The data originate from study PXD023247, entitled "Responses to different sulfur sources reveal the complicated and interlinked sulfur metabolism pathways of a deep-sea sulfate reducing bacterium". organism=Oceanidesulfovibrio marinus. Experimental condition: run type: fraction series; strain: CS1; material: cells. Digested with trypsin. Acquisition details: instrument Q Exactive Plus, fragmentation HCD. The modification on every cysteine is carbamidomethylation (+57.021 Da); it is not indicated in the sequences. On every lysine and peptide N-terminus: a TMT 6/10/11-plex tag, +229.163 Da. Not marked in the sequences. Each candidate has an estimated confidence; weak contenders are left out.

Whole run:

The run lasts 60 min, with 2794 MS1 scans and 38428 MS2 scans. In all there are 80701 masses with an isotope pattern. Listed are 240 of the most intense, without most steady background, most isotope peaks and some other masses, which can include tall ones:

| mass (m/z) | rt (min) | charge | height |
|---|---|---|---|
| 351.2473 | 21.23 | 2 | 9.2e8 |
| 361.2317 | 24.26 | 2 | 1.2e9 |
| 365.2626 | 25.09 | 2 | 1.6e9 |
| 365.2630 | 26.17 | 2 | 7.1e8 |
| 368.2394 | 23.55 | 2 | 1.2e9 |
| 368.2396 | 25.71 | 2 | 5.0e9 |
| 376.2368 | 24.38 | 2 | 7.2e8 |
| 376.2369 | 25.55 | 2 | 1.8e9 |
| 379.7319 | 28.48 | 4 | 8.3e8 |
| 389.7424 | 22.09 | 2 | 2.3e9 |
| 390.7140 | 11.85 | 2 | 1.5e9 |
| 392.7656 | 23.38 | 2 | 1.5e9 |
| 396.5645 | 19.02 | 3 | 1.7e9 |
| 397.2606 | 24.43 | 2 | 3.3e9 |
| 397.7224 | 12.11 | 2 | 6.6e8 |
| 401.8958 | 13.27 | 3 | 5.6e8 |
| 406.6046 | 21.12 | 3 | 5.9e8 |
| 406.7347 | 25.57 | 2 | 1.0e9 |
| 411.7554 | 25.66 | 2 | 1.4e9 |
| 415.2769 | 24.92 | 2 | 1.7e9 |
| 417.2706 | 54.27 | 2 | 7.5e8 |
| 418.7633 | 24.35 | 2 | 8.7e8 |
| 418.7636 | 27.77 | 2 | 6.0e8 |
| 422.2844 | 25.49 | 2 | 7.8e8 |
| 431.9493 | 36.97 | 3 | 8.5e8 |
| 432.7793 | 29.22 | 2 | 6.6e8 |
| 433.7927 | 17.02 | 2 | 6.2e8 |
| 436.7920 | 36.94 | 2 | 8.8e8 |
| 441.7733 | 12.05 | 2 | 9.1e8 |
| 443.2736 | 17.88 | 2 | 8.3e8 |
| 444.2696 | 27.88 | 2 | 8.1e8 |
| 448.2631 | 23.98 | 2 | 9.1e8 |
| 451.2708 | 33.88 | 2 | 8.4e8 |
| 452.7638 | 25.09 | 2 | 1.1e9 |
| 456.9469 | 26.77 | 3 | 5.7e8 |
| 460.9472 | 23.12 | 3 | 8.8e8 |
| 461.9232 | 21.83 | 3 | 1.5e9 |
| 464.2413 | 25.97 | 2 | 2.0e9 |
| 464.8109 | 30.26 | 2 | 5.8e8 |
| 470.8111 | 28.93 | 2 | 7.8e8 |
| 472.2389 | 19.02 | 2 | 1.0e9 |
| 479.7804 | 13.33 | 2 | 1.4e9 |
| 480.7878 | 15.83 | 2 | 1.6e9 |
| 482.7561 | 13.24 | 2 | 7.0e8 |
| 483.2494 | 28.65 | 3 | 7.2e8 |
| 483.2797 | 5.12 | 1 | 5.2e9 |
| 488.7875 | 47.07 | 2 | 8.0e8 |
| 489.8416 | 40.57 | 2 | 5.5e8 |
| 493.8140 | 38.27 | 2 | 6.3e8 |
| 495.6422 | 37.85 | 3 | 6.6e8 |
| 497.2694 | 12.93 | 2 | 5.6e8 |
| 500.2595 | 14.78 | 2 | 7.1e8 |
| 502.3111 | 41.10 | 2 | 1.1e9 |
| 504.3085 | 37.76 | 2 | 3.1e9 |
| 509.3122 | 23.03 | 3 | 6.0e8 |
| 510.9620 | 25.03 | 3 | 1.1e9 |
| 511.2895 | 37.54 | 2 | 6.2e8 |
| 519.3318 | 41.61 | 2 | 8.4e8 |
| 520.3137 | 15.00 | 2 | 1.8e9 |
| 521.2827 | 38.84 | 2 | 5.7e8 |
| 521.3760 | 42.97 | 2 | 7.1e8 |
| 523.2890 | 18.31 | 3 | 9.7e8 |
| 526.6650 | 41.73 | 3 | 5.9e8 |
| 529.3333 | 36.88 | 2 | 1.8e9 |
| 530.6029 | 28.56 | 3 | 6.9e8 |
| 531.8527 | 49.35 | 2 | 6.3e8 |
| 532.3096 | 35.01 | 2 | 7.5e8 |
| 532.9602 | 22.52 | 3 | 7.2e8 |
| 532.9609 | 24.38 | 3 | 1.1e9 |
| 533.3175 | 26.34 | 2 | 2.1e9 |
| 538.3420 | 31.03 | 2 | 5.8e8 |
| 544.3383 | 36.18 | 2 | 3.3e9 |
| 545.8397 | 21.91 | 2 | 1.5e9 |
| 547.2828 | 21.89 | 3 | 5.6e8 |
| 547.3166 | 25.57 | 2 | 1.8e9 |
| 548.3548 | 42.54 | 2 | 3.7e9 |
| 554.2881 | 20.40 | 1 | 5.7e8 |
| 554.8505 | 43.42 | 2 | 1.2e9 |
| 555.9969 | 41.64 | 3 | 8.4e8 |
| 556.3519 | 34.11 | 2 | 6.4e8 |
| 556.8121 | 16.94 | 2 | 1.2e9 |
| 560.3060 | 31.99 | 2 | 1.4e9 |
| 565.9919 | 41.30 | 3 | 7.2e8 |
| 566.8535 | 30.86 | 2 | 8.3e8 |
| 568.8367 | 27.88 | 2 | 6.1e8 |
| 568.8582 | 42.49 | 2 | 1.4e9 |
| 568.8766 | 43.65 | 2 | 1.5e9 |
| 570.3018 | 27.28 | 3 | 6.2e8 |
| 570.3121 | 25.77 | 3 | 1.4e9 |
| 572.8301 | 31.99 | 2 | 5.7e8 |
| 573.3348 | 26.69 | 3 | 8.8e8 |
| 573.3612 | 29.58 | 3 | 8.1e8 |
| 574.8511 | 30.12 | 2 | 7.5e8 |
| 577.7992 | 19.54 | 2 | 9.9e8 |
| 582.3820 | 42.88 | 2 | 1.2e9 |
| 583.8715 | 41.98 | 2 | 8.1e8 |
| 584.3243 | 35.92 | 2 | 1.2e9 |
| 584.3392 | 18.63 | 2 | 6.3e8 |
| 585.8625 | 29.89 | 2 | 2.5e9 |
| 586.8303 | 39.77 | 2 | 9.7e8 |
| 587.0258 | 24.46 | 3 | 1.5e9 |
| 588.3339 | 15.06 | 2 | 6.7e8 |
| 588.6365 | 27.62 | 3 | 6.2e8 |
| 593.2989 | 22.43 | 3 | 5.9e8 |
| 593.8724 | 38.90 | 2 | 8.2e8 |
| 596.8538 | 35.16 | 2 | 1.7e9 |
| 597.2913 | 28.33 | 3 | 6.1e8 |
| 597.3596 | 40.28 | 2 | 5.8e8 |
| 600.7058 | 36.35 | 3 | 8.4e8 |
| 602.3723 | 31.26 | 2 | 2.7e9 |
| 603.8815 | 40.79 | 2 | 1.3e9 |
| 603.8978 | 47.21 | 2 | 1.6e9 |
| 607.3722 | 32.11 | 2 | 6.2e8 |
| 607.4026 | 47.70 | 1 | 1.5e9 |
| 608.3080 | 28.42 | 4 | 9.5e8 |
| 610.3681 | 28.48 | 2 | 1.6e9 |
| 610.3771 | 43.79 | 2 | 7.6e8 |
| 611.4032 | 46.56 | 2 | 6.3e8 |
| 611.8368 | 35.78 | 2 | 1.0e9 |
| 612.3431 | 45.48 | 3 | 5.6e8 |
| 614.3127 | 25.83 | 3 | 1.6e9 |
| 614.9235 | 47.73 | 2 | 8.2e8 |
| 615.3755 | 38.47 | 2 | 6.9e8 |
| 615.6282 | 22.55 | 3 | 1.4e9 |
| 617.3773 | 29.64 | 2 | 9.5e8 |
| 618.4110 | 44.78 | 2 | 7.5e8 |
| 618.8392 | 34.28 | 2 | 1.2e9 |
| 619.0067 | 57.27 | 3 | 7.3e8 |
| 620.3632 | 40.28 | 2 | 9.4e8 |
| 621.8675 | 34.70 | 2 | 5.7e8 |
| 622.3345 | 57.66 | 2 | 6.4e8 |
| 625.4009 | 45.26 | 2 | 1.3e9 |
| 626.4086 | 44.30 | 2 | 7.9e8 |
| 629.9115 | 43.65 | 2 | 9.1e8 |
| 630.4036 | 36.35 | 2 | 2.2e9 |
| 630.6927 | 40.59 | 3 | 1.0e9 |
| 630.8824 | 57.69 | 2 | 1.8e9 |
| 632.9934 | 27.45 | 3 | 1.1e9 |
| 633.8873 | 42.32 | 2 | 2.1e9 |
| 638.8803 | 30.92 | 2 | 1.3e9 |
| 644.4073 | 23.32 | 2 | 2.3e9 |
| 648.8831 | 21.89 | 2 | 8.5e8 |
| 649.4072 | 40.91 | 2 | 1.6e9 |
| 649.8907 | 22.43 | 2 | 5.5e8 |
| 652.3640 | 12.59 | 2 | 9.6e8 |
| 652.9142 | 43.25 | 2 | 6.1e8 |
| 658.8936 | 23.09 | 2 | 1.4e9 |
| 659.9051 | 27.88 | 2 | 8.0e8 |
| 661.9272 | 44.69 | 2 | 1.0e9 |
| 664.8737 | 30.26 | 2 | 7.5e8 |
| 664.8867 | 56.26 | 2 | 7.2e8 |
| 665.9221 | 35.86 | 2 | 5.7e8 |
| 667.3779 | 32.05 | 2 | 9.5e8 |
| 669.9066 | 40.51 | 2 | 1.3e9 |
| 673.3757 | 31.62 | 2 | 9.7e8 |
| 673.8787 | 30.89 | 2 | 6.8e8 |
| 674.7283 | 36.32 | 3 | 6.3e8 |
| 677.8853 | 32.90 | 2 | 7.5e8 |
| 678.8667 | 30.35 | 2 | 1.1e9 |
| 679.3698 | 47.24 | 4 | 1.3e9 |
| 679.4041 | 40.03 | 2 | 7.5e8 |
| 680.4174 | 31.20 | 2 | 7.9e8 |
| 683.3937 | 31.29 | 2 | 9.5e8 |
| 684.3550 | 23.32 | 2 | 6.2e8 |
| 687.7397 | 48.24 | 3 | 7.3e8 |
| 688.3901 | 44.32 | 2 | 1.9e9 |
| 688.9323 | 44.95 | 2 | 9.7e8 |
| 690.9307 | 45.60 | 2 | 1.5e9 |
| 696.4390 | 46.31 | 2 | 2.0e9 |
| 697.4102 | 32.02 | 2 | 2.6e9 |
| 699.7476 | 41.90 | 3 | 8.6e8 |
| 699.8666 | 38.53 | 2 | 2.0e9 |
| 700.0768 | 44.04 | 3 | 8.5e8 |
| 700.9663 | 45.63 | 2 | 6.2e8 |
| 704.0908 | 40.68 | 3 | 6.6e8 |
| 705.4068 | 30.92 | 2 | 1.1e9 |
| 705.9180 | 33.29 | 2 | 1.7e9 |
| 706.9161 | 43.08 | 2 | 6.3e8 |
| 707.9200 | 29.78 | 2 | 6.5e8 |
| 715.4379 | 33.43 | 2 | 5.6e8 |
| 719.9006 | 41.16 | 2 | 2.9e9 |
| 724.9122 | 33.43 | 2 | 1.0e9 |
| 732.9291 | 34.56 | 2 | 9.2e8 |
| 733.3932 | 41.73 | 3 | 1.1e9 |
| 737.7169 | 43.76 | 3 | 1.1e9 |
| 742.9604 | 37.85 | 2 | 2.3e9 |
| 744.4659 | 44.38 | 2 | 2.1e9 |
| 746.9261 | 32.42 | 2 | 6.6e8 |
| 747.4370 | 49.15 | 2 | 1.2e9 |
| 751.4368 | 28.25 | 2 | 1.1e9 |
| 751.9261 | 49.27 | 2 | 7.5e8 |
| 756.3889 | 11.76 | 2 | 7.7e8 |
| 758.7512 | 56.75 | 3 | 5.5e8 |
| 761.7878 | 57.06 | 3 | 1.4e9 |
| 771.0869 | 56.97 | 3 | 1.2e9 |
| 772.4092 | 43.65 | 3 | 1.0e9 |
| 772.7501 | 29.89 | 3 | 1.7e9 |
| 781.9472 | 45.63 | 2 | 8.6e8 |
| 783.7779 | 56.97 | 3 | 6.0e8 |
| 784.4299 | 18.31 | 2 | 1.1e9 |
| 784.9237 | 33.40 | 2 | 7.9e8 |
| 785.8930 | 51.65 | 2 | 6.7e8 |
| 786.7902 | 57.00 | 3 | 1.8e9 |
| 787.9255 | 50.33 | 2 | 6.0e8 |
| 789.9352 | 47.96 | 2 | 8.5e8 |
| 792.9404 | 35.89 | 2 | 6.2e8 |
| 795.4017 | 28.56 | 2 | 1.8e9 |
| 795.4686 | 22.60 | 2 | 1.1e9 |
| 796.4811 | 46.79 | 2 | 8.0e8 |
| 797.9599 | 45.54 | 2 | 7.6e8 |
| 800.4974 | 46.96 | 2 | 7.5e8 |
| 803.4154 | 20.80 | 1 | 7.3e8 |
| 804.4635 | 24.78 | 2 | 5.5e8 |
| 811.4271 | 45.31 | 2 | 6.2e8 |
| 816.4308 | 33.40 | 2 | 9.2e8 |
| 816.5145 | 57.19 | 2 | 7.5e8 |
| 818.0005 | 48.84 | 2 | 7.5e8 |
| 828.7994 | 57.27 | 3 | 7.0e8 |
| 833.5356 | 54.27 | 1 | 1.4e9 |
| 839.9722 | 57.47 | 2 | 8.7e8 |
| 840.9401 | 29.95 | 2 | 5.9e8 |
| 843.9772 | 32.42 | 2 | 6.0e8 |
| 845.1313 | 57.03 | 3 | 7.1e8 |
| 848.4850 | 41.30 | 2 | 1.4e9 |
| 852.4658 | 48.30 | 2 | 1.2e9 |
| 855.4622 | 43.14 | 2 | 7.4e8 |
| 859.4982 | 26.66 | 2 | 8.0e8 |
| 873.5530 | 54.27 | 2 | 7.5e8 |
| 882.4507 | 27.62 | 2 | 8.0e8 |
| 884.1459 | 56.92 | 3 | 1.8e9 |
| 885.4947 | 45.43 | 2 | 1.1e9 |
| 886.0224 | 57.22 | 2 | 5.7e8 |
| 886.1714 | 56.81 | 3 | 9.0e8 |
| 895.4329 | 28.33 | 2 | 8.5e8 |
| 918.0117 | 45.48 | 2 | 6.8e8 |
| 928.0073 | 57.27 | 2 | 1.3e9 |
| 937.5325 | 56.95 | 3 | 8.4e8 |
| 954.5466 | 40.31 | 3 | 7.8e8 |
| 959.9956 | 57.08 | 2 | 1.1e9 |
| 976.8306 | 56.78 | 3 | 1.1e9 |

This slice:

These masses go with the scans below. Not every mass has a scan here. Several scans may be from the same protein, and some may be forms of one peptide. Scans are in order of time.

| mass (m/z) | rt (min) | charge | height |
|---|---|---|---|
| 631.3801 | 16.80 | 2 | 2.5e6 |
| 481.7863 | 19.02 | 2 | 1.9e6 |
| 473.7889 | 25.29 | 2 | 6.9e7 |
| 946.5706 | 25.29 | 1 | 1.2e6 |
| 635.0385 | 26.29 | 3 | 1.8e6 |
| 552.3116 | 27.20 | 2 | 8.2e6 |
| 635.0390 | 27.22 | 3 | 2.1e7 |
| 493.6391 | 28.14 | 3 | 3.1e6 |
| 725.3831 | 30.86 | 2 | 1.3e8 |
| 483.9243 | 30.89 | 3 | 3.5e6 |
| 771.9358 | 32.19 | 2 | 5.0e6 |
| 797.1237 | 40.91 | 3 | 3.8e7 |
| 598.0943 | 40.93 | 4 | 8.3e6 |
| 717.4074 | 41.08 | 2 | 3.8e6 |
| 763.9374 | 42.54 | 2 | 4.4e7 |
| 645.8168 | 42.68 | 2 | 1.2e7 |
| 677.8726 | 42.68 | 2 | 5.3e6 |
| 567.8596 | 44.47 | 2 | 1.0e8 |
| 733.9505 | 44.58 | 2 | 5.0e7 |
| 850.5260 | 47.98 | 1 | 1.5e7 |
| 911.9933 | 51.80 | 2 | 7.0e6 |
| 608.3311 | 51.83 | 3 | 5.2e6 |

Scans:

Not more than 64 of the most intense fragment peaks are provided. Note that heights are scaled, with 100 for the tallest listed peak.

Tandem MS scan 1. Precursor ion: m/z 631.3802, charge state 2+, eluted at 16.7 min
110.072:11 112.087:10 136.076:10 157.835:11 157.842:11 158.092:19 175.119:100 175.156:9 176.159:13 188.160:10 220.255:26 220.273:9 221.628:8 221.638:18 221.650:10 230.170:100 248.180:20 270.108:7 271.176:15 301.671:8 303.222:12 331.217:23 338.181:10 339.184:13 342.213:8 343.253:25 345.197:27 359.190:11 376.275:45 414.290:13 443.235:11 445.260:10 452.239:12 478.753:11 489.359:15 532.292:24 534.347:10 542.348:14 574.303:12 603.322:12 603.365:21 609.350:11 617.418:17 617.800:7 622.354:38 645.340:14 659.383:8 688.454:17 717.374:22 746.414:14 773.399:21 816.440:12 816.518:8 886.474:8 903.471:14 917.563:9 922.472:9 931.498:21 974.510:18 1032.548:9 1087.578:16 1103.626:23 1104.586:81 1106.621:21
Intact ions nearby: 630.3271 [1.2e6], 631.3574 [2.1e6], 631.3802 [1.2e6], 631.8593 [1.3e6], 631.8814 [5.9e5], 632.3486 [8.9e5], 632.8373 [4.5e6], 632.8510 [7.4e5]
Top candidate: DTQAQIK
Probability: 99%
Competing matches: none close
Protein: DUF342 domain-containing protein (E8L03_05490, A0ABX6NFN3)
Fragment assignments:
| m/z | ion |
|---|---|
| 230.170 | tag ion |
| 376.275 | y1 |
| 345.197 | b1 |
| 773.399 | b5 |
| 617.418 | y3 |
| 688.454 | y4 |
| 489.359 | y2 |
| 645.340 | b4 |
| 574.303 | b3 |
| 917.563 | y6 |
| 816.518 | y5 |
| 886.474 | b6 |

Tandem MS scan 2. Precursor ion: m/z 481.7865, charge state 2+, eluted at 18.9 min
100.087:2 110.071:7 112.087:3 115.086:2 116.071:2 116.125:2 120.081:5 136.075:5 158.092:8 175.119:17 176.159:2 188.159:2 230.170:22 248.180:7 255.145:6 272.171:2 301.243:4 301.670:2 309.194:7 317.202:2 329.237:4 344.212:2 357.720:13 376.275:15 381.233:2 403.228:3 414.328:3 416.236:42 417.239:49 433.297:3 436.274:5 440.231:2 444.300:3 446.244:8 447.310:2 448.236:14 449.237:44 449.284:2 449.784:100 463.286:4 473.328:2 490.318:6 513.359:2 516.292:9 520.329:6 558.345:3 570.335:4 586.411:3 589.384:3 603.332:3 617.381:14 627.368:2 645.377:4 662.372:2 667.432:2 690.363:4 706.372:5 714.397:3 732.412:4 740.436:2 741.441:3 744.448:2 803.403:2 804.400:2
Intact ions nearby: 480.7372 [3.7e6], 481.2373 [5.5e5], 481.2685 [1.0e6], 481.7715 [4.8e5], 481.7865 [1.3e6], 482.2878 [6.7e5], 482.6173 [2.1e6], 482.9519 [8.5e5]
Top candidate: VIAM(ox)AGR
Probability: 90%
Competing matches: none close
Protein: DUF342 domain-containing protein (E8L03_05490, A0ABX6NFN3)
Fragment assignments:
| m/z | ion |
|---|---|
| 449.784 | p-CH4SO 2+ |
| 230.170 | tag ion |
| 175.119 | y1 |
| 158.092 | y1-NH3 |
| 301.243 | a1 |
| 570.335 | y6-CH4SO |
| 329.237 | b1 |
| 112.087 | immonium R-NH3 |
| 414.328 | a2 |
| 513.359 | b3 |
| 667.432 | b5-CH4SO |
Likely interfering peptide: TLNSSPPSGK/3 at m/z 482.62, with y1 376.275, y2 433.297, b2 444.300, y3 520.329, b3 558.345, y4 617.381, b4 645.377, b5 732.412

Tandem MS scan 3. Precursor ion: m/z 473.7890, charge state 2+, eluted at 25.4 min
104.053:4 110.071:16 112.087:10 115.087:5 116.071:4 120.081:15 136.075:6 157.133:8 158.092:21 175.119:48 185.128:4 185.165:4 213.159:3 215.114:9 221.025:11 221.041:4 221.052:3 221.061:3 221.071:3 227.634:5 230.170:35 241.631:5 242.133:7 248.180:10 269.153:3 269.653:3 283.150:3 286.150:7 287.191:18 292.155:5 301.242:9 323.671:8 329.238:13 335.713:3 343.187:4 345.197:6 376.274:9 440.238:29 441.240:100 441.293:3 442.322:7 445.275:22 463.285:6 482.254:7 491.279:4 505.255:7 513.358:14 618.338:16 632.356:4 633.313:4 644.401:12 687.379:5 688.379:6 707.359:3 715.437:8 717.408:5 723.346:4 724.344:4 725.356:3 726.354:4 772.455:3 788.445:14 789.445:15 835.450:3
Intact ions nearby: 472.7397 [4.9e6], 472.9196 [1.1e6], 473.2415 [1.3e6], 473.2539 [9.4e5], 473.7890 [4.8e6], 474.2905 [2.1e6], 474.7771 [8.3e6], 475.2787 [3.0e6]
Relative to scan 2, the neutral mass is about 16.00 Da lighter. The peaks in common include scan 2's b1, b3 and y1.
Top candidate: VIAMAGR
Probability: 99%
Competing matches: none close
Protein: DUF342 domain-containing protein (E8L03_05490, A0ABX6NFN3)
Fragment assignments:
| m/z | ion |
|---|---|
| 175.119 | y1 |
| 230.170 | tag ion |
| 158.092 | y1-NH3 |
| 618.338 | y6 |
| 513.358 | b3 |
| 329.238 | b1 |
| 644.401 | b4 |
| 112.087 | immonium R-NH3 |
| 215.114 | y2-NH3 |
| 301.242 | a1 |
| 715.437 | b5 |
| 286.150 | y3-NH3 |
| 505.255 | y5 |
| 442.322 | b2 |
| 104.053 | immonium M |
| 772.455 | b6 |

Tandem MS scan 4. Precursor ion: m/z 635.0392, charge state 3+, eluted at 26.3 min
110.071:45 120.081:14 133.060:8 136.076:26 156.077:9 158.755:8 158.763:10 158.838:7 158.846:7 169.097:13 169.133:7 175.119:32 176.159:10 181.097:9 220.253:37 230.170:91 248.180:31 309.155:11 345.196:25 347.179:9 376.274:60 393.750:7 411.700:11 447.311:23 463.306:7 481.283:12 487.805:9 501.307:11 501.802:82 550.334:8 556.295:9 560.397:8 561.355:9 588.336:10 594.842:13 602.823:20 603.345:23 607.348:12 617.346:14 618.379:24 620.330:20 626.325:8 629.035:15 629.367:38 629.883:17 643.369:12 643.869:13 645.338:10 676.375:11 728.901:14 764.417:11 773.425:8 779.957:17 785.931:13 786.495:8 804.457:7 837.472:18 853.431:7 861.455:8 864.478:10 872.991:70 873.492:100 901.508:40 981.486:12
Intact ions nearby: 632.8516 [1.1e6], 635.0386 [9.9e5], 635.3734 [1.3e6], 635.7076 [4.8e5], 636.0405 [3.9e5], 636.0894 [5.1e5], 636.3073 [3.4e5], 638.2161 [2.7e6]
Top candidate: N(deam)GGSVKPWGNAK
Probability: 99%
Competing matches: none close
Protein: Acetyl-coenzyme A carboxylase carboxyl transferase subunits beta/alpha (DQK91_13290, A0A6P1ZHS4)
Fragment assignments:
| m/z | ion |
|---|---|
| 230.170 | tag ion |
| 501.802 | b6 2+ |
| 376.274 | y1 |
| 901.508 | y6 |
| 629.367 | p-NH3 3+ |
| 345.196 | b1 |
| 618.379 | y4 |
| 447.311 | y2 |
| 779.957 | y11 2+ |
| 629.883 | y7 2+ |
| 629.035 | p-H2O 3+ |
| 728.901 | b10 2+ |
| 617.346 | a5 |
| 643.869 | b8 2+ iso1 |
| 643.369 | b8 2+ |
| 764.417 | b11 2+ |
| 645.338 | b5 |
| 561.355 | y3 |
| 550.334 | b7 2+ |
| 804.457 | y5 |

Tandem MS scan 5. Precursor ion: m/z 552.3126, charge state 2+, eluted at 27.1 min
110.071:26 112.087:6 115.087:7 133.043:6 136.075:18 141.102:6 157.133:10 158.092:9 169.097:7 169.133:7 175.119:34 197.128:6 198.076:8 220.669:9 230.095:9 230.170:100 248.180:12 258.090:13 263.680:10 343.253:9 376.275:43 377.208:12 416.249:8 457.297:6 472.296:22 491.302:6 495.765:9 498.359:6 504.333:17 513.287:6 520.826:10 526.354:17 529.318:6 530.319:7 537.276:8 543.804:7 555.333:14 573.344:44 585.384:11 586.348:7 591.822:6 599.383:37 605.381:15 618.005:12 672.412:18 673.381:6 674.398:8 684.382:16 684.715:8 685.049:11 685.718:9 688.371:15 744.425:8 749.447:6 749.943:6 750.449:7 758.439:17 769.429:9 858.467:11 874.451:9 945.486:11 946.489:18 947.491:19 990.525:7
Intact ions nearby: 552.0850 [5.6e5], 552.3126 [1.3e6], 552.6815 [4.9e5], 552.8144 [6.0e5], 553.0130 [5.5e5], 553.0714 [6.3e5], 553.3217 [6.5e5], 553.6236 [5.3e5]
Top candidate: WGLSANAR
Probability: 90%
Competing matches: none close
Protein: Acetyl-coenzyme A carboxylase carboxyl transferase subunits beta/alpha (DQK91_13290, A0A6P1ZHS4)
Fragment assignments:
| m/z | ion |
|---|---|
| 230.170 | tag ion |
| 175.119 | y1 |
| 688.371 | y7 |
| 858.467 | b6 |
| 158.092 | y1-NH3 |
| 744.425 | b5 |
| 416.249 | b1 |
| 586.348 | b3 |
| 543.804 | p-NH3 2+ |
| 112.087 | immonium R-NH3 |
| 673.381 | b4 |

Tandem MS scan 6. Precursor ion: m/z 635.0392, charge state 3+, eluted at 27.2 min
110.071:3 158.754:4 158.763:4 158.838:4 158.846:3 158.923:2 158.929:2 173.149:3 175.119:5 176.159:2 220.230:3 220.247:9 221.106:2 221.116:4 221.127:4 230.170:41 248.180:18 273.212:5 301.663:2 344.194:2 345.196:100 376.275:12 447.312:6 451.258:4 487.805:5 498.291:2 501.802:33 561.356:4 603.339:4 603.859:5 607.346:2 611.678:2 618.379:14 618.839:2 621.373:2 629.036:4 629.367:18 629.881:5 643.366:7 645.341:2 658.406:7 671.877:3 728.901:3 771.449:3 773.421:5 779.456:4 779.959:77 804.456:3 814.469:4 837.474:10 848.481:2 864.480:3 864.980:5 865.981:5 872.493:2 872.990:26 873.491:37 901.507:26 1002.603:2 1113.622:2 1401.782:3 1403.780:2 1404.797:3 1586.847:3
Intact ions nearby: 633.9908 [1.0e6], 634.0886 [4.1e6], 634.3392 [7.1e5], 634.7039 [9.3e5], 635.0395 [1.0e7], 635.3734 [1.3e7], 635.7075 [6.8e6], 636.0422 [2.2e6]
The same precursor as scan 4. The peaks in common include that scan's y1, y2, y3, y4, y5, y6, y7 2+ and y11 2+.
Top candidate: N(deam)GGSVKPWGNAK
Probability: 99%
Competing matches: none close
Protein: Acetyl-coenzyme A carboxylase carboxyl transferase subunits beta/alpha (DQK91_13290, A0A6P1ZHS4)
Fragment assignments:
| m/z | ion |
|---|---|
| 345.196 | b1 |
| 779.959 | y11 2+ |
| 230.170 | tag ion |
| 501.802 | b6 2+ |
| 901.507 | y6 |
| 629.367 | p-NH3 3+ |
| 618.379 | y4 |
| 376.275 | y1 |
| 643.366 | b8 2+ |
| 447.312 | y2 |
| 629.881 | y7 2+ |
| 451.258 | y6 2+ |
| 561.356 | y3 |
| 629.036 | p-H2O 3+ |
| 671.877 | b9 2+ |
| 728.901 | b10 2+ |
| 804.456 | y5 |
| 771.449 | y11-NH3 2+ |
| 1002.603 | b6 |
| 621.373 | y7-NH3 2+ |
| 645.341 | b5 |

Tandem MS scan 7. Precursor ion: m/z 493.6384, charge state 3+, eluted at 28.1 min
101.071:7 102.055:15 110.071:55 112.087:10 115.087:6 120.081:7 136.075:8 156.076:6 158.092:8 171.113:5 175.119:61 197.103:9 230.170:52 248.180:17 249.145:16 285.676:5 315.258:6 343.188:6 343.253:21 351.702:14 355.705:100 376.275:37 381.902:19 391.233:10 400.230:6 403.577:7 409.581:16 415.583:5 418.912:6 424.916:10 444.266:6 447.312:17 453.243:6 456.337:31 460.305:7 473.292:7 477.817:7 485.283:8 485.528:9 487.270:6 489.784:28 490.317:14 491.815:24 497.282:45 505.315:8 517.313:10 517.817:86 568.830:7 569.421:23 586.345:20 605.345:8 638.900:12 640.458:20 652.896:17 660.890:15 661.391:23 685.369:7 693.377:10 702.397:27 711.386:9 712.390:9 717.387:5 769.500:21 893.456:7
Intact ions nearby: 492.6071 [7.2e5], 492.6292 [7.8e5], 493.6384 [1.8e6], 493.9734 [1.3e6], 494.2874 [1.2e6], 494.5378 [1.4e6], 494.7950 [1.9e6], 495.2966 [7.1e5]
Top candidate: LLIAEGRPPQR
Probability: 99%
Competing matches: none close
Protein: DUF342 domain-containing protein (E8L03_05490, A0ABX6NFN3)
Fragment assignments:
| m/z | ion |
|---|---|
| 355.705 | y6 2+ |
| 175.119 | y1 |
| 230.170 | tag ion |
| 497.282 | y4 |
| 456.337 | b2 |
| 491.815 | b7 2+ |
| 569.421 | b3 |
| 769.500 | b5 |
| 343.253 | b1 |
| 640.458 | b4 |
| 652.896 | b10 2+ |
| 249.145 | y4 2+ |
| 102.055 | immonium E |
| 693.377 | y6-NH3 |
| 112.087 | immonium R-NH3 |
| 158.092 | y1-NH3 |
| 101.071 | immonium Q |
| 568.830 | y10 2+ |
| 893.456 | y8-NH3 |
| 400.230 | y3 |
| 315.258 | a1 |

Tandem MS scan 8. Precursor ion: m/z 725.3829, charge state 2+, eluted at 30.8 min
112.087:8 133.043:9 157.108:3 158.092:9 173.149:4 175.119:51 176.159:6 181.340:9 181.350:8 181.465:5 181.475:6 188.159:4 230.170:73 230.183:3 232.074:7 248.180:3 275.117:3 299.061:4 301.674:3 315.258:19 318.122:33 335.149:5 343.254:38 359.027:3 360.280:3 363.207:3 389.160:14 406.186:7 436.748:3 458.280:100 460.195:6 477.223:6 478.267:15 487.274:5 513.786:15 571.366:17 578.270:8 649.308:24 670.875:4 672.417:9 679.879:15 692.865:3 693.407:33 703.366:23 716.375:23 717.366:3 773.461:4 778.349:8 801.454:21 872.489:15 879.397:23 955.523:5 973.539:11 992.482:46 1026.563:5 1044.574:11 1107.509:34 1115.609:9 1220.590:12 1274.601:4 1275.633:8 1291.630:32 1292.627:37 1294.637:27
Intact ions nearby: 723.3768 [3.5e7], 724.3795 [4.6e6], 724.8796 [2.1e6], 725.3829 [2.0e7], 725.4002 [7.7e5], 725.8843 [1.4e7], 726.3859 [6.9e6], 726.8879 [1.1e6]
Top candidate: LDITEATAACR
Probability: 99%
Competing matches: none close
Protein: DUF342 domain-containing protein (E8L03_05490, A0ABX6NFN3)
Fragment assignments:
| m/z | ion |
|---|---|
| 458.280 | b2 |
| 230.170 | tag ion |
| 175.119 | y1 |
| 992.482 | y9 |
| 343.254 | b1 |
| 1107.509 | y10 |
| 318.122 | y2-NH3 |
| 649.308 | y6 |
| 879.397 | y8 |
| 716.375 | p-H2O 2+ |
| 801.454 | b5 |
| 315.258 | a1 |
| 571.366 | b3 |
| 872.489 | b6 |
| 389.160 | y3-NH3 |
| 1044.574 | b8 |
| 973.539 | b7 |
| 1115.609 | b9 |
| 672.417 | b4 |
| 133.043 | immonium C(cam) |
| 158.092 | y1-NH3 |
| 112.087 | immonium R-NH3 |
| 778.349 | y7 |
| 578.270 | y5 |
| 1275.633 | b10 |
| 406.186 | y3 |
| 232.074 | internal AC |
| 477.223 | y4 |
| 460.195 | y4-NH3 |
| 335.149 | y2 |
| 955.523 | b7-H2O |
| 1026.563 | b8-H2O |
| 773.461 | a5 |
| 157.108 | y1-H2O |

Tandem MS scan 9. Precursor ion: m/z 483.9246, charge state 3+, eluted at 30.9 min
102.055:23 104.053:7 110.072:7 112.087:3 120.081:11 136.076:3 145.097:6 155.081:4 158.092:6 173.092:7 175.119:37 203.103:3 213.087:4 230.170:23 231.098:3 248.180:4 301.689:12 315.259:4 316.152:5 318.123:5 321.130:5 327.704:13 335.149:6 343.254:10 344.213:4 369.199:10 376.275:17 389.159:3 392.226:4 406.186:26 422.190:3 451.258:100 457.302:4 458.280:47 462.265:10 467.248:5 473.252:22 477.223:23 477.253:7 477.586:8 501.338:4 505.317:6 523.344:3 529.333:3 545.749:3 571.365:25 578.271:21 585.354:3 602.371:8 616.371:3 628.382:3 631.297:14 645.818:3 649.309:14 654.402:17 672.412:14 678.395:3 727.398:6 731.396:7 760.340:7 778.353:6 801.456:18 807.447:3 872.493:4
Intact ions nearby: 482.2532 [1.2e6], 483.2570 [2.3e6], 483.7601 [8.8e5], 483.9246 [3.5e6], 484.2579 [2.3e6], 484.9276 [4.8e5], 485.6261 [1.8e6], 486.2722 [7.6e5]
The same neutral mass as scan 8, in a different charge state and at about the same time. Recurring here: that scan's b6, y1, y2, y3, y4, y5, y6 and y7.
Top candidate: LDITEATAACR
Probability: 99%
Competing matches: none close
Protein: DUF342 domain-containing protein (E8L03_05490, A0ABX6NFN3)
Fragment assignments:
| m/z | ion |
|---|---|
| 458.280 | b2 |
| 175.119 | y1 |
| 406.186 | y3 |
| 571.365 | b3 |
| 102.055 | immonium E |
| 477.223 | y4 |
| 230.170 | tag ion |
| 578.271 | y5 |
| 801.456 | b5 |
| 654.402 | b4-H2O |
| 631.297 | y6-H2O |
| 649.309 | y6 |
| 672.412 | b4 |
| 343.254 | b1 |
| 760.340 | y7-H2O |
| 173.092 | internal AT |
| 145.097 | internal AT-CO |
| 335.149 | y2 |
| 778.353 | y7 |
| 158.092 | y1-NH3 |
| 316.152 | y6-H2O 2+ |
| 318.123 | y2-NH3 |
| 155.081 | internal AT-H2O |
| 315.259 | a1 |
| 872.493 | b6 |
| 213.087 | internal TE-H2O |
| 231.098 | internal TE |
| 545.749 | y10-NH3 2+ |
| 112.087 | immonium R-NH3 |
| 389.159 | y3-NH3 |
| 203.103 | internal TE-CO |

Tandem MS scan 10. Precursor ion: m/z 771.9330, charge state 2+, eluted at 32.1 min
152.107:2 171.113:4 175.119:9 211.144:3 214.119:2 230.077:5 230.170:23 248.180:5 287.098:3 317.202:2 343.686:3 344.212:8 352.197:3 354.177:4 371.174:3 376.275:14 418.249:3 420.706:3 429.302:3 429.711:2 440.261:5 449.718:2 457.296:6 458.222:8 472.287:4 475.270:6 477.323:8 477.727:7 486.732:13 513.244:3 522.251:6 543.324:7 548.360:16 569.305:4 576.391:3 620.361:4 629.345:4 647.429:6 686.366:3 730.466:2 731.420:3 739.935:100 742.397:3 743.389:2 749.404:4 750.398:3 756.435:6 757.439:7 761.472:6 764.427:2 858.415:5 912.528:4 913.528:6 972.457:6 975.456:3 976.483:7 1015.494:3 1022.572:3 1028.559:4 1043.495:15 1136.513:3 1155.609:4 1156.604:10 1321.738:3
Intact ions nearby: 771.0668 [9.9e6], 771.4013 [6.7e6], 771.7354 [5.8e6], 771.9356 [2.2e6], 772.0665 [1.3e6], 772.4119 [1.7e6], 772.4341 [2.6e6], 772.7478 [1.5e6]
Top candidate: NLYEM(ox)ASLK
Probability: 90%
Competing matches: none close
Protein: Acetyl-coenzyme A carboxylase carboxyl transferase subunits beta/alpha (DQK91_13290, A0A6P1ZHS4)
Fragment assignments:
| m/z | ion |
|---|---|
| 739.935 | p-CH4SO 2+ |
| 230.170 | tag ion |
| 376.275 | y1 |
| 344.212 | b1 |
| 457.296 | b2 |
| 647.429 | y4 |
| 620.361 | b3 |
| 749.404 | b4 |
| 1022.572 | y7-CH4SO |
| 576.391 | y3 |
| 429.302 | a2 |
| 730.466 | y5-CH4SO |

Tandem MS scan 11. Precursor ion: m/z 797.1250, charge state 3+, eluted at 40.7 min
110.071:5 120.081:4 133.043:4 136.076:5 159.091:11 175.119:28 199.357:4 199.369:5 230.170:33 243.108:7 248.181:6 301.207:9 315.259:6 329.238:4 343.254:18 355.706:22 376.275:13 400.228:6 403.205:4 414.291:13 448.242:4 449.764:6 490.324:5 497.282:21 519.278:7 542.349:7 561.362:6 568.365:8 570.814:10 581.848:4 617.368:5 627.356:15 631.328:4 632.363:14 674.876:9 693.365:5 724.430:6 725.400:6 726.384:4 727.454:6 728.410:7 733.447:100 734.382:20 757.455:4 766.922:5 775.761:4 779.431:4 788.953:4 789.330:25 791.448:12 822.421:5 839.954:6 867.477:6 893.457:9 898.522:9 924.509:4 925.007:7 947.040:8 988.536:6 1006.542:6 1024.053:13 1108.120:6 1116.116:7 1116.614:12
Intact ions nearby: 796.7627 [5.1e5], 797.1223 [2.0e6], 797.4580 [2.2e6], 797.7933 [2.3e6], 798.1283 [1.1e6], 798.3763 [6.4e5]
Relative to scan 7, the neutral mass is about 910.46 Da heavier. Shared peaks include that scan's b1, y1, y3, y4 and y6 2+. Moved by the same mass, divided by the ion's charge: scan 7's b7 2+ to 947.040 (b16 2+ here), b10 2+ to 1108.120 (b19 2+ here), y10 2+ to 1024.053 (y19 2+ here).
Top candidate: LAQGEAVQNLLIAEGRPPQR
Probability: 90%
Competing matches: none close
Protein: DUF342 domain-containing protein (E8L03_05490, A0ABX6NFN3)
Fragment assignments:
| m/z | ion |
|---|---|
| 230.170 | tag ion |
| 175.119 | y1 |
| 355.706 | y6 2+ |
| 497.282 | y4 |
| 343.254 | b1 |
| 414.291 | b2 |
| 1024.053 | y19 2+ |
| 791.448 | p-NH3 3+ |
| 898.522 | b7 |
| 893.457 | y8-NH3 |
| 947.040 | b16 2+ |
| 925.007 | y17 2+ iso1 |
| 542.349 | b3 |
| 728.410 | b5 |
| 1108.120 | b19 2+ |
| 988.536 | y18 2+ |
| 1006.542 | y9-NH3 |
| 315.259 | a1 |
| 400.228 | y3 |
| 822.421 | y7-NH3 |
| 924.509 | y17 2+ |

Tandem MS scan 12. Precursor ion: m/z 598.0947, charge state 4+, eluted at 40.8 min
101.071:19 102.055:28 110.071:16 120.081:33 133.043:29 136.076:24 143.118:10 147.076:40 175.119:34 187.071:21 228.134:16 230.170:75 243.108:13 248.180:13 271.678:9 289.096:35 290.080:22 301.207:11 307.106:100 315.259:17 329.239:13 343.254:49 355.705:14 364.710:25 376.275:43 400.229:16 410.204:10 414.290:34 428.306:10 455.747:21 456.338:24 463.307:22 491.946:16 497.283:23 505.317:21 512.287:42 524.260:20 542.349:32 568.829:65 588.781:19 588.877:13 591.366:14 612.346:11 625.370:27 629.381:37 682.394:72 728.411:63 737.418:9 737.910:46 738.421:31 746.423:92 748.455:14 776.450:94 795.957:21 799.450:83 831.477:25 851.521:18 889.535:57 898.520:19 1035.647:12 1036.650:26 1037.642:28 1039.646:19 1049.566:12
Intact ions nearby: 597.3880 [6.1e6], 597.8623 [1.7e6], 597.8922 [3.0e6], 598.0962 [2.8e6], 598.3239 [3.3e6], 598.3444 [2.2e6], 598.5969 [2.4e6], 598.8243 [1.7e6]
Same neutral mass as scan 11, in a different charge state and at about the same time. Shared peaks include that scan's b2, b3, b5, b7, y1, y3, y4 and y6 2+.
Top candidate: LAQGEAVQNLLIAEGRPPQR
Probability: 99%
Competing matches: none close
Protein: DUF342 domain-containing protein (E8L03_05490, A0ABX6NFN3)
Fragment assignments:
| m/z | ion |
|---|---|
| 746.423 | y13 2+ |
| 799.450 | b6 |
| 230.170 | tag ion |
| 682.394 | y12 2+ |
| 568.829 | y10 2+ |
| 728.411 | b5 |
| 343.254 | b1 |
| 737.910 | y13-NH3 2+ |
| 512.287 | y9 2+ |
| 414.290 | b2 |
| 175.119 | y1 |
| 542.349 | b3 |
| 102.055 | immonium E |
| 625.370 | y11 2+ |
| 831.477 | y15 2+ |
| 497.283 | y4 |
| 187.071 | internal GE |
| 455.747 | y8 2+ |
| 795.957 | y14 2+ |
| 898.520 | b7 |
| 101.071 | immonium Q |
| 315.259 | a1 |
| 228.134 | internal VQ |
| 400.229 | y3 |
| 355.705 | y6 2+ |
| 243.108 | internal QN |
| 737.418 | y13-H2O 2+ |

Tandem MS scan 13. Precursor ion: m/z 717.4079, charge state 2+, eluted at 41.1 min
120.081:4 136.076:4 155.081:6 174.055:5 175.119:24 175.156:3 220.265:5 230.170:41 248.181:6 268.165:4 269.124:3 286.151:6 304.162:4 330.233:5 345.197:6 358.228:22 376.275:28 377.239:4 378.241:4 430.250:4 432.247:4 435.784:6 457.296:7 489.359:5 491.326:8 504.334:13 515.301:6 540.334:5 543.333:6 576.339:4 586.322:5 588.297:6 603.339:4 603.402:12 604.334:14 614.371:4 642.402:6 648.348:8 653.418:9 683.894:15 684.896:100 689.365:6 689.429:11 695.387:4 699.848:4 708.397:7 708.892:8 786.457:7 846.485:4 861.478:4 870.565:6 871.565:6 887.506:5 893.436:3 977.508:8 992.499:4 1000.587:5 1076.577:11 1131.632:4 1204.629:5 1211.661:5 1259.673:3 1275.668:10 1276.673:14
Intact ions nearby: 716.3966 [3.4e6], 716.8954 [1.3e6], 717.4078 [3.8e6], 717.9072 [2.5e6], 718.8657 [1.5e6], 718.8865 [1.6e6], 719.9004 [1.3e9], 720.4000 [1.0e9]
Top candidate: QVSLETLMQR
Probability: 90%
Competing matches: none close
Protein: DUF342 domain-containing protein (E8L03_05490, A0ABX6NFN3)
Fragment assignments:
| m/z | ion |
|---|---|
| 230.170 | tag ion |
| 175.119 | y1 |
| 358.228 | b1 |
| 1076.577 | y9 |
| 977.508 | y8 |
| 648.348 | y5 |
| 708.892 | p-NH3 2+ |
| 457.296 | b2 |
| 708.397 | p-H2O 2+ |
| 786.457 | b5 |
| 286.151 | y2-NH3 |
| 887.506 | b6 |
| 1000.587 | b7 |
| 330.233 | a1 |
| 1131.632 | b8 |
| 1259.673 | b9 |

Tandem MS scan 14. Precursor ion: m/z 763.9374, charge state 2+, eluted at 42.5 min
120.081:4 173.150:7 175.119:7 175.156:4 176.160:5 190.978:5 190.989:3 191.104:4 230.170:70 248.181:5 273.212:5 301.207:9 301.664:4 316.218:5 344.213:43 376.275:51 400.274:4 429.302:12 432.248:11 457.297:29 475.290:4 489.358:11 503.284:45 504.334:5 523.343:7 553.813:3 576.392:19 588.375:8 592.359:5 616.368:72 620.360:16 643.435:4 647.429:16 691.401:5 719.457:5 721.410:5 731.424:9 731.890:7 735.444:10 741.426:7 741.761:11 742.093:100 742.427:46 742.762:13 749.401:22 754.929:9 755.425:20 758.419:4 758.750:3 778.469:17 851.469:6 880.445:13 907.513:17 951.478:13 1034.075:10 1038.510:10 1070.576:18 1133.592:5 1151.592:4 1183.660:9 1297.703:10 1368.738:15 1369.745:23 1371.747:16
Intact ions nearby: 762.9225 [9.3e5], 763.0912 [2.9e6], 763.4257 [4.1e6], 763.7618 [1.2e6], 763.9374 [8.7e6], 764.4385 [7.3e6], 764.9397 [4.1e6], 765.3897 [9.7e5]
Relative to scan 10, this peptide measures about 15.99 Da lighter. The peaks in common include scan 10's b1, b2, b3, b4, y1, y3 and y4.
Top candidate: NLYEMASLK
Probability: 99%
Competing matches: none close
Protein: Acetyl-coenzyme A carboxylase carboxyl transferase subunits beta/alpha (DQK91_13290, A0A6P1ZHS4)
Fragment assignments:
| m/z | ion |
|---|---|
| 230.170 | tag ion |
| 376.275 | y1 |
| 344.213 | b1 |
| 457.297 | b2 |
| 749.401 | b4 |
| 755.425 | p-NH3 2+ |
| 576.392 | y3 |
| 1070.576 | y7 |
| 907.513 | y6 |
| 778.469 | y5 |
| 647.429 | y4 |
| 620.360 | b3 |
| 880.445 | b5 |
| 951.478 | b6 |
| 429.302 | a2 |
| 489.358 | y2 |
| 1038.510 | b7 |
| 754.929 | p-H2O 2+ |
| 1183.660 | y8 |
| 1133.592 | b8-H2O |
| 592.359 | a3 |
| 316.218 | a1 |
| 721.410 | a4 |
| 1151.592 | b8 |

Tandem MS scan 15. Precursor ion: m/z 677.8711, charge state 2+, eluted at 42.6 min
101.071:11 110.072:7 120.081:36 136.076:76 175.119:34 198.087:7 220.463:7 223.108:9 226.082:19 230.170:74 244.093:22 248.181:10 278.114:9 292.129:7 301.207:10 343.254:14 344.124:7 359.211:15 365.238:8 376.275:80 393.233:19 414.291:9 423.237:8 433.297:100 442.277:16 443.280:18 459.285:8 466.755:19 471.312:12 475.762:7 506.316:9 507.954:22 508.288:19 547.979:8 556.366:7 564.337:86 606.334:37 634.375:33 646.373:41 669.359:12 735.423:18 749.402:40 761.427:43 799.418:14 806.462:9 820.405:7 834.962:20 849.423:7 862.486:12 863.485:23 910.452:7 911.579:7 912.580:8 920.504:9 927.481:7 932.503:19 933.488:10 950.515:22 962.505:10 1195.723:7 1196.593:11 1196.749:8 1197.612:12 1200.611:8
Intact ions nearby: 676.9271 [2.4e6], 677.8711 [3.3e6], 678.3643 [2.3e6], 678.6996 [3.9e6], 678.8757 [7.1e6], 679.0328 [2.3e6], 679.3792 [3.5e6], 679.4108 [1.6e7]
Top candidate: YIQDIFGNR
Probability: 99%
Competing matches: none close
Protein: Acetyl-coenzyme A carboxylase carboxyl transferase subunits beta/alpha (DQK91_13290, A0A6P1ZHS4)
Fragment assignments:
| m/z | ion |
|---|---|
| 136.076 | immonium Y |
| 230.170 | tag ion |
| 749.402 | b4 |
| 606.334 | y5 |
| 120.081 | immonium F |
| 175.119 | y1 |
| 634.375 | b3 |
| 393.233 | b1 |
| 862.486 | b5 |
| 669.359 | p-NH3 2+ |
| 101.071 | immonium Q |
| 962.505 | y8 |
| 506.316 | b2 |
| 365.238 | a1 |
| 849.423 | y7 |
Likely interfering peptide: IAGYTQSYNELMGK/3 at m/z 678.37, with y1 376.275, b2 414.291, y2 433.297, b3 471.312, y3 564.337, b5 735.423, y5 806.462, b6 863.485, y6 920.504, b7 950.515

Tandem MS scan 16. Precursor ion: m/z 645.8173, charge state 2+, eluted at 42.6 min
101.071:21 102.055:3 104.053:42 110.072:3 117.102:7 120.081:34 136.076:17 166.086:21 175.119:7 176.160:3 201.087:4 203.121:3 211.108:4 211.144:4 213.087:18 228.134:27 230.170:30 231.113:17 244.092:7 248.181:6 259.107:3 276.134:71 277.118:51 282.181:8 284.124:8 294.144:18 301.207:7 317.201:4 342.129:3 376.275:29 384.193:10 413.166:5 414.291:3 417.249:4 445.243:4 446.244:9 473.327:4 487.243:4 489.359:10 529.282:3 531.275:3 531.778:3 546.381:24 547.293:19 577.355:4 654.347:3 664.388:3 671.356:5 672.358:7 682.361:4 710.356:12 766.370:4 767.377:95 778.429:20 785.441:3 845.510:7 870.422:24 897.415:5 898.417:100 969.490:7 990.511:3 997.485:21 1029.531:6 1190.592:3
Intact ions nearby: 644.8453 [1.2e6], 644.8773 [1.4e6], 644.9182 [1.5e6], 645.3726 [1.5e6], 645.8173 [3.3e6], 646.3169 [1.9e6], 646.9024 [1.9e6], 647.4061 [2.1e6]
Top candidate: SETYGMVQF
Probability: 99%
Competing matches: none close
Protein: DUF342 domain-containing protein (E8L03_05490, A0ABX6NFN3)
Fragment assignments:
| m/z | ion |
|---|---|
| 898.417 | b6 |
| 767.377 | b5 |
| 276.134 | y2-H2O |
| 277.118 | y2-NH3 |
| 104.053 | immonium M |
| 120.081 | immonium F |
| 230.170 | tag ion |
| 228.134 | internal VQ |
| 870.422 | a6 |
| 166.086 | y1 |
| 101.071 | immonium Q |
| 997.485 | b7 |
| 547.293 | b3 |
| 294.144 | y2 |
| 136.076 | immonium Y |
| 710.356 | b4 |
| 446.244 | b2 |
| 969.490 | a7 |
| 682.361 | a4 |
| 317.201 | b1 |
| 102.055 | immonium E |
| 529.282 | b3-H2O |

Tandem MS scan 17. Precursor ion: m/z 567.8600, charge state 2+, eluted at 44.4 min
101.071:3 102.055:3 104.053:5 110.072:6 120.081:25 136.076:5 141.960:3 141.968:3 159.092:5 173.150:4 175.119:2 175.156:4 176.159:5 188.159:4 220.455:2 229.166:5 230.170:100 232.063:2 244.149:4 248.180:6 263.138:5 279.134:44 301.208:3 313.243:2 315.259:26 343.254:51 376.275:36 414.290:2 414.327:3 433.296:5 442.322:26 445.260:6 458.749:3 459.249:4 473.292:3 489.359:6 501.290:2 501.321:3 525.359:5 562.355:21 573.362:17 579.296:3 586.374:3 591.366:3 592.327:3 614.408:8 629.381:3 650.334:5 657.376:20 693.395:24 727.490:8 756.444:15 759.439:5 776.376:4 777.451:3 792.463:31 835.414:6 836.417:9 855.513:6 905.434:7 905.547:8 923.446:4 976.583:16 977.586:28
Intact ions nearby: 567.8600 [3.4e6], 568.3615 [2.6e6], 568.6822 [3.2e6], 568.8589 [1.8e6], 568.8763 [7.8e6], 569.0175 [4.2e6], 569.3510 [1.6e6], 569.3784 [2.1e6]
Top candidate: no confident match

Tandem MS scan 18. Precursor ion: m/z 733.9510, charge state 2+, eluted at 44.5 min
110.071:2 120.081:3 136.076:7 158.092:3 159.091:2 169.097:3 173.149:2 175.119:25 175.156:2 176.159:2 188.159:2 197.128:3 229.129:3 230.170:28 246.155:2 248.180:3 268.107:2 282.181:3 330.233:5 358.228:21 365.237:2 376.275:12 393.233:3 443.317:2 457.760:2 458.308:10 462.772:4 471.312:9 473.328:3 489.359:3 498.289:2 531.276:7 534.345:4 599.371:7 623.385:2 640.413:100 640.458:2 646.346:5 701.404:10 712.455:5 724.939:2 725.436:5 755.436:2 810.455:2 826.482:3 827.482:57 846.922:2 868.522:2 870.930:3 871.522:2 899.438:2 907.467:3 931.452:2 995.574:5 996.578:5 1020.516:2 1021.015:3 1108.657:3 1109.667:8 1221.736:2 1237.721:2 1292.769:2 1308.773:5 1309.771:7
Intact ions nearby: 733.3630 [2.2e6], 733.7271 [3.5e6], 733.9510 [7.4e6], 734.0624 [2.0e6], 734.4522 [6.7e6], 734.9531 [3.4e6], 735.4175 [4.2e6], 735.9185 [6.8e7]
Top candidate: QLQLDPALIAR
Probability: 99%
Competing matches: none close
Protein: DUF342 domain-containing protein (E8L03_05490, A0ABX6NFN3)
Fragment assignments:
| m/z | ion |
|---|---|
| 640.413 | y6 |
| 827.482 | b5 |
| 230.170 | tag ion |
| 175.119 | y1 |
| 358.228 | b1 |
| 471.312 | b2 |
| 1109.667 | y10 |
| 599.371 | b3 |
| 330.233 | a1 |
| 712.455 | b4 |
| 996.578 | y9 |
| 995.574 | b7 |
| 725.436 | p-NH3 2+ |
| 282.181 | internal PAL |
| 169.097 | internal PA |
| 229.129 | y2-NH3 |
| 158.092 | y1-NH3 |
| 1108.657 | b8 |
| 246.155 | y2 |
| 810.455 | b5-NH3 |
| 724.939 | p-H2O 2+ |
| 623.385 | y6-NH3 |
| 443.317 | a2 |
| 868.522 | y8 |
| 755.436 | y7 |
| 1292.769 | b10 |
| 1221.736 | b9 |

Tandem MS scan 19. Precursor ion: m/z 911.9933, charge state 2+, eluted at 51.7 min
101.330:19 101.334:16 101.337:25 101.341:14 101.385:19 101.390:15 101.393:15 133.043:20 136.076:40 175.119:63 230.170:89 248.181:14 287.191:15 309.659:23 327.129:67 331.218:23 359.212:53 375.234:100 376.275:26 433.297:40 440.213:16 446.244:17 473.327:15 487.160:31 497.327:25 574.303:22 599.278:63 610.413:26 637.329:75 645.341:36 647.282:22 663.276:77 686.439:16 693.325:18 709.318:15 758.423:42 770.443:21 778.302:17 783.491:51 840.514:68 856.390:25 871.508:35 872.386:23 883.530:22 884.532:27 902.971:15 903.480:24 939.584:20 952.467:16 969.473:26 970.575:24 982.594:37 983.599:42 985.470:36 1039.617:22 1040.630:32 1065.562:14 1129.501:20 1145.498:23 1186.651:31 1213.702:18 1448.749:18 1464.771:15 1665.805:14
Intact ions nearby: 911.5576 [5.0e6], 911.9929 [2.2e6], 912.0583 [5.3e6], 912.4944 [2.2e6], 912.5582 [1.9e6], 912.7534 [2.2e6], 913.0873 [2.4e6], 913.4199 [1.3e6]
Top candidate: ESGAALLVTDFDSLR
Probability: 99%
Competing matches: none close
Protein: Deoxyribodipyrimidine photo-lyase (E8L03_13635, A0ABX6NH77)
Fragment assignments:
| m/z | ion |
|---|---|
| 375.234 | y3 |
| 230.170 | tag ion |
| 637.329 | y5 |
| 175.119 | y1 |
| 359.212 | b1 |
| 758.423 | b6 |
| 645.341 | b5 |
| 871.508 | b7 |
| 1186.651 | b10 |
| 970.575 | b8 |
| 903.480 | p-NH3 2+ |
| 331.218 | a1 |
| 574.303 | b4 |
| 1448.749 | b12 |
| 446.244 | b2 |
| 952.467 | y8 |
| 1464.771 | y14 |
| 1065.562 | y9 |
Likely interfering peptide: GPILCLVGPPGVGK/2 at m/z 911.56, with y1 376.275, y2 433.297, b3 497.327, b4 610.413, y5 686.439, b5 770.443, y6 783.491, y7 840.514, b6 883.530, y8 939.584, b7 982.594, b8 1039.617

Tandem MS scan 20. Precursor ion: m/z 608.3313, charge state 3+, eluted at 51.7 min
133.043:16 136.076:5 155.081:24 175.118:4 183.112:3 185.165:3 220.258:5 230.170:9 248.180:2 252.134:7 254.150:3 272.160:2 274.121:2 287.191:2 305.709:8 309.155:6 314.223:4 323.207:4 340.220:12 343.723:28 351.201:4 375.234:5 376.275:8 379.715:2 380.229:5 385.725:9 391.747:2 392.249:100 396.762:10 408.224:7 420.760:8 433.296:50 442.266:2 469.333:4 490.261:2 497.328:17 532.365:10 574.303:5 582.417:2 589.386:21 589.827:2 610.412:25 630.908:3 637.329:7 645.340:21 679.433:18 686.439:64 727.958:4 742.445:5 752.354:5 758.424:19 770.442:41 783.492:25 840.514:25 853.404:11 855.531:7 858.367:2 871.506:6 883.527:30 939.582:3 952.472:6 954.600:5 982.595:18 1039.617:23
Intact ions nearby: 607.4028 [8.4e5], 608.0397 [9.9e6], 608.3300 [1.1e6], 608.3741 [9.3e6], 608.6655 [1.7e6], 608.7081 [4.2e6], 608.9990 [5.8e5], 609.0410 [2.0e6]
The same neutral mass as scan 19, in a different charge state and at about the same time. Recurring here: scan 19's b4, b5, b6, b7, y1, y3, y5 and y8.
Top candidate: ESGAALLVTDFDSLR
Probability: 90%
Competing matches: none close
Protein: Deoxyribodipyrimidine photo-lyase (E8L03_13635, A0ABX6NH77)
Fragment assignments:
| m/z | ion |
|---|---|
| 645.340 | b5 |
| 758.424 | b6 |
| 853.404 | y7 |
| 230.170 | tag ion |
| 637.329 | y5 |
| 952.472 | y8 |
| 871.506 | b7 |
| 375.234 | y3 |
| 574.303 | b4 |
| 752.354 | y6 |
| 175.118 | y1 |
| 589.827 | y10 2+ |
| 490.261 | y4 |
Likely interfering peptide: GPILCLVGPPGVGK/3 at m/z 608.04, with y1 376.275, y2 433.296, b3 497.328, y3 532.365, y4 589.386, b4 610.412, y5 686.439, b5 770.442, y6 783.492, y7 840.514, b6 883.527, y8 939.582, b7 982.595, b8 1039.617

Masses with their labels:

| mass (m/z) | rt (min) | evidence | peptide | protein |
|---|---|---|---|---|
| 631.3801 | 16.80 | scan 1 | DTQAQIK | DUF342 domain-containing protein (A0ABX6NFN3) |
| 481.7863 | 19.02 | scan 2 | VIAM(ox)AGR | DUF342 domain-containing protein (A0ABX6NFN3) |
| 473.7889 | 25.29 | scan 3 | VIAMAGR | DUF342 domain-containing protein (A0ABX6NFN3) |
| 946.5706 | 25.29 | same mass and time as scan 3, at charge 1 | VIAMAGR | DUF342 domain-containing protein (A0ABX6NFN3) |
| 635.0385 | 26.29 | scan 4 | N(deam)GGSVKPWGNAK | Acetyl-coenzyme A carboxylase carboxyl transferase subunits beta/alpha (A0A6P1ZHS4) |
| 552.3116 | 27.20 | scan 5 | WGLSANAR | Acetyl-coenzyme A carboxylase carboxyl transferase subunits beta/alpha (A0A6P1ZHS4) |
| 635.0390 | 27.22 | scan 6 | N(deam)GGSVKPWGNAK | Acetyl-coenzyme A carboxylase carboxyl transferase subunits beta/alpha (A0A6P1ZHS4) |
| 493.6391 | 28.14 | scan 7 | LLIAEGRPPQR | DUF342 domain-containing protein (A0ABX6NFN3) |
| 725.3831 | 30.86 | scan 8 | LDITEATAACR | DUF342 domain-containing protein (A0ABX6NFN3) |
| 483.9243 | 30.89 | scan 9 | LDITEATAACR | DUF342 domain-containing protein (A0ABX6NFN3) |
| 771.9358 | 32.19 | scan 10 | NLYEM(ox)ASLK | Acetyl-coenzyme A carboxylase carboxyl transferase subunits beta/alpha (A0A6P1ZHS4) |
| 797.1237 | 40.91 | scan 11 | LAQGEAVQNLLIAEGRPPQR | DUF342 domain-containing protein (A0ABX6NFN3) |
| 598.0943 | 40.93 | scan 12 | LAQGEAVQNLLIAEGRPPQR | DUF342 domain-containing protein (A0ABX6NFN3) |
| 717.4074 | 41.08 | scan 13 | QVSLETLMQR | DUF342 domain-containing protein (A0ABX6NFN3) |
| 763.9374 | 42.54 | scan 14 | NLYEMASLK | Acetyl-coenzyme A carboxylase carboxyl transferase subunits beta/alpha (A0A6P1ZHS4) |
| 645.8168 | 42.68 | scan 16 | SETYGMVQF | DUF342 domain-containing protein (A0ABX6NFN3) |
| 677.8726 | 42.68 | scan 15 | YIQDIFGNR | Acetyl-coenzyme A carboxylase carboxyl transferase subunits beta/alpha (A0A6P1ZHS4) |
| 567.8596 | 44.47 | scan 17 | no label | - |
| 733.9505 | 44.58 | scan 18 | QLQLDPALIAR | DUF342 domain-containing protein (A0ABX6NFN3) |
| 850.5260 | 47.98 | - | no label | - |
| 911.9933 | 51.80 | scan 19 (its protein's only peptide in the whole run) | ESGAALLVTDFDSLR | Deoxyribodipyrimidine photo-lyase (A0ABX6NH77) (rests on one peptide) |
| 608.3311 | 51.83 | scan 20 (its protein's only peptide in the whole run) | ESGAALLVTDFDSLR | Deoxyribodipyrimidine photo-lyase (A0ABX6NH77) (rests on one peptide) |

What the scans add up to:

- Scans 1, 2, 3, 7, 8, 9, 11, 12, 13, 16 and 18: 8 peptides of DUF342 domain-containing protein (E8L03_05490, A0ABX6NFN3). These scans cover residues 96-125, 197-205, 506-512, 546-556, 622-628 and 646-656 of its 671 residues.
- Scans 4, 5, 6, 10, 14 and 15: 4 peptides of Acetyl-coenzyme A carboxylase carboxyl transferase subunits beta/alpha (DQK91_13290, A0A6P1ZHS4). These scans cover residues 16-24, 151-162, 202-210 and 356-363 of its 755 residues.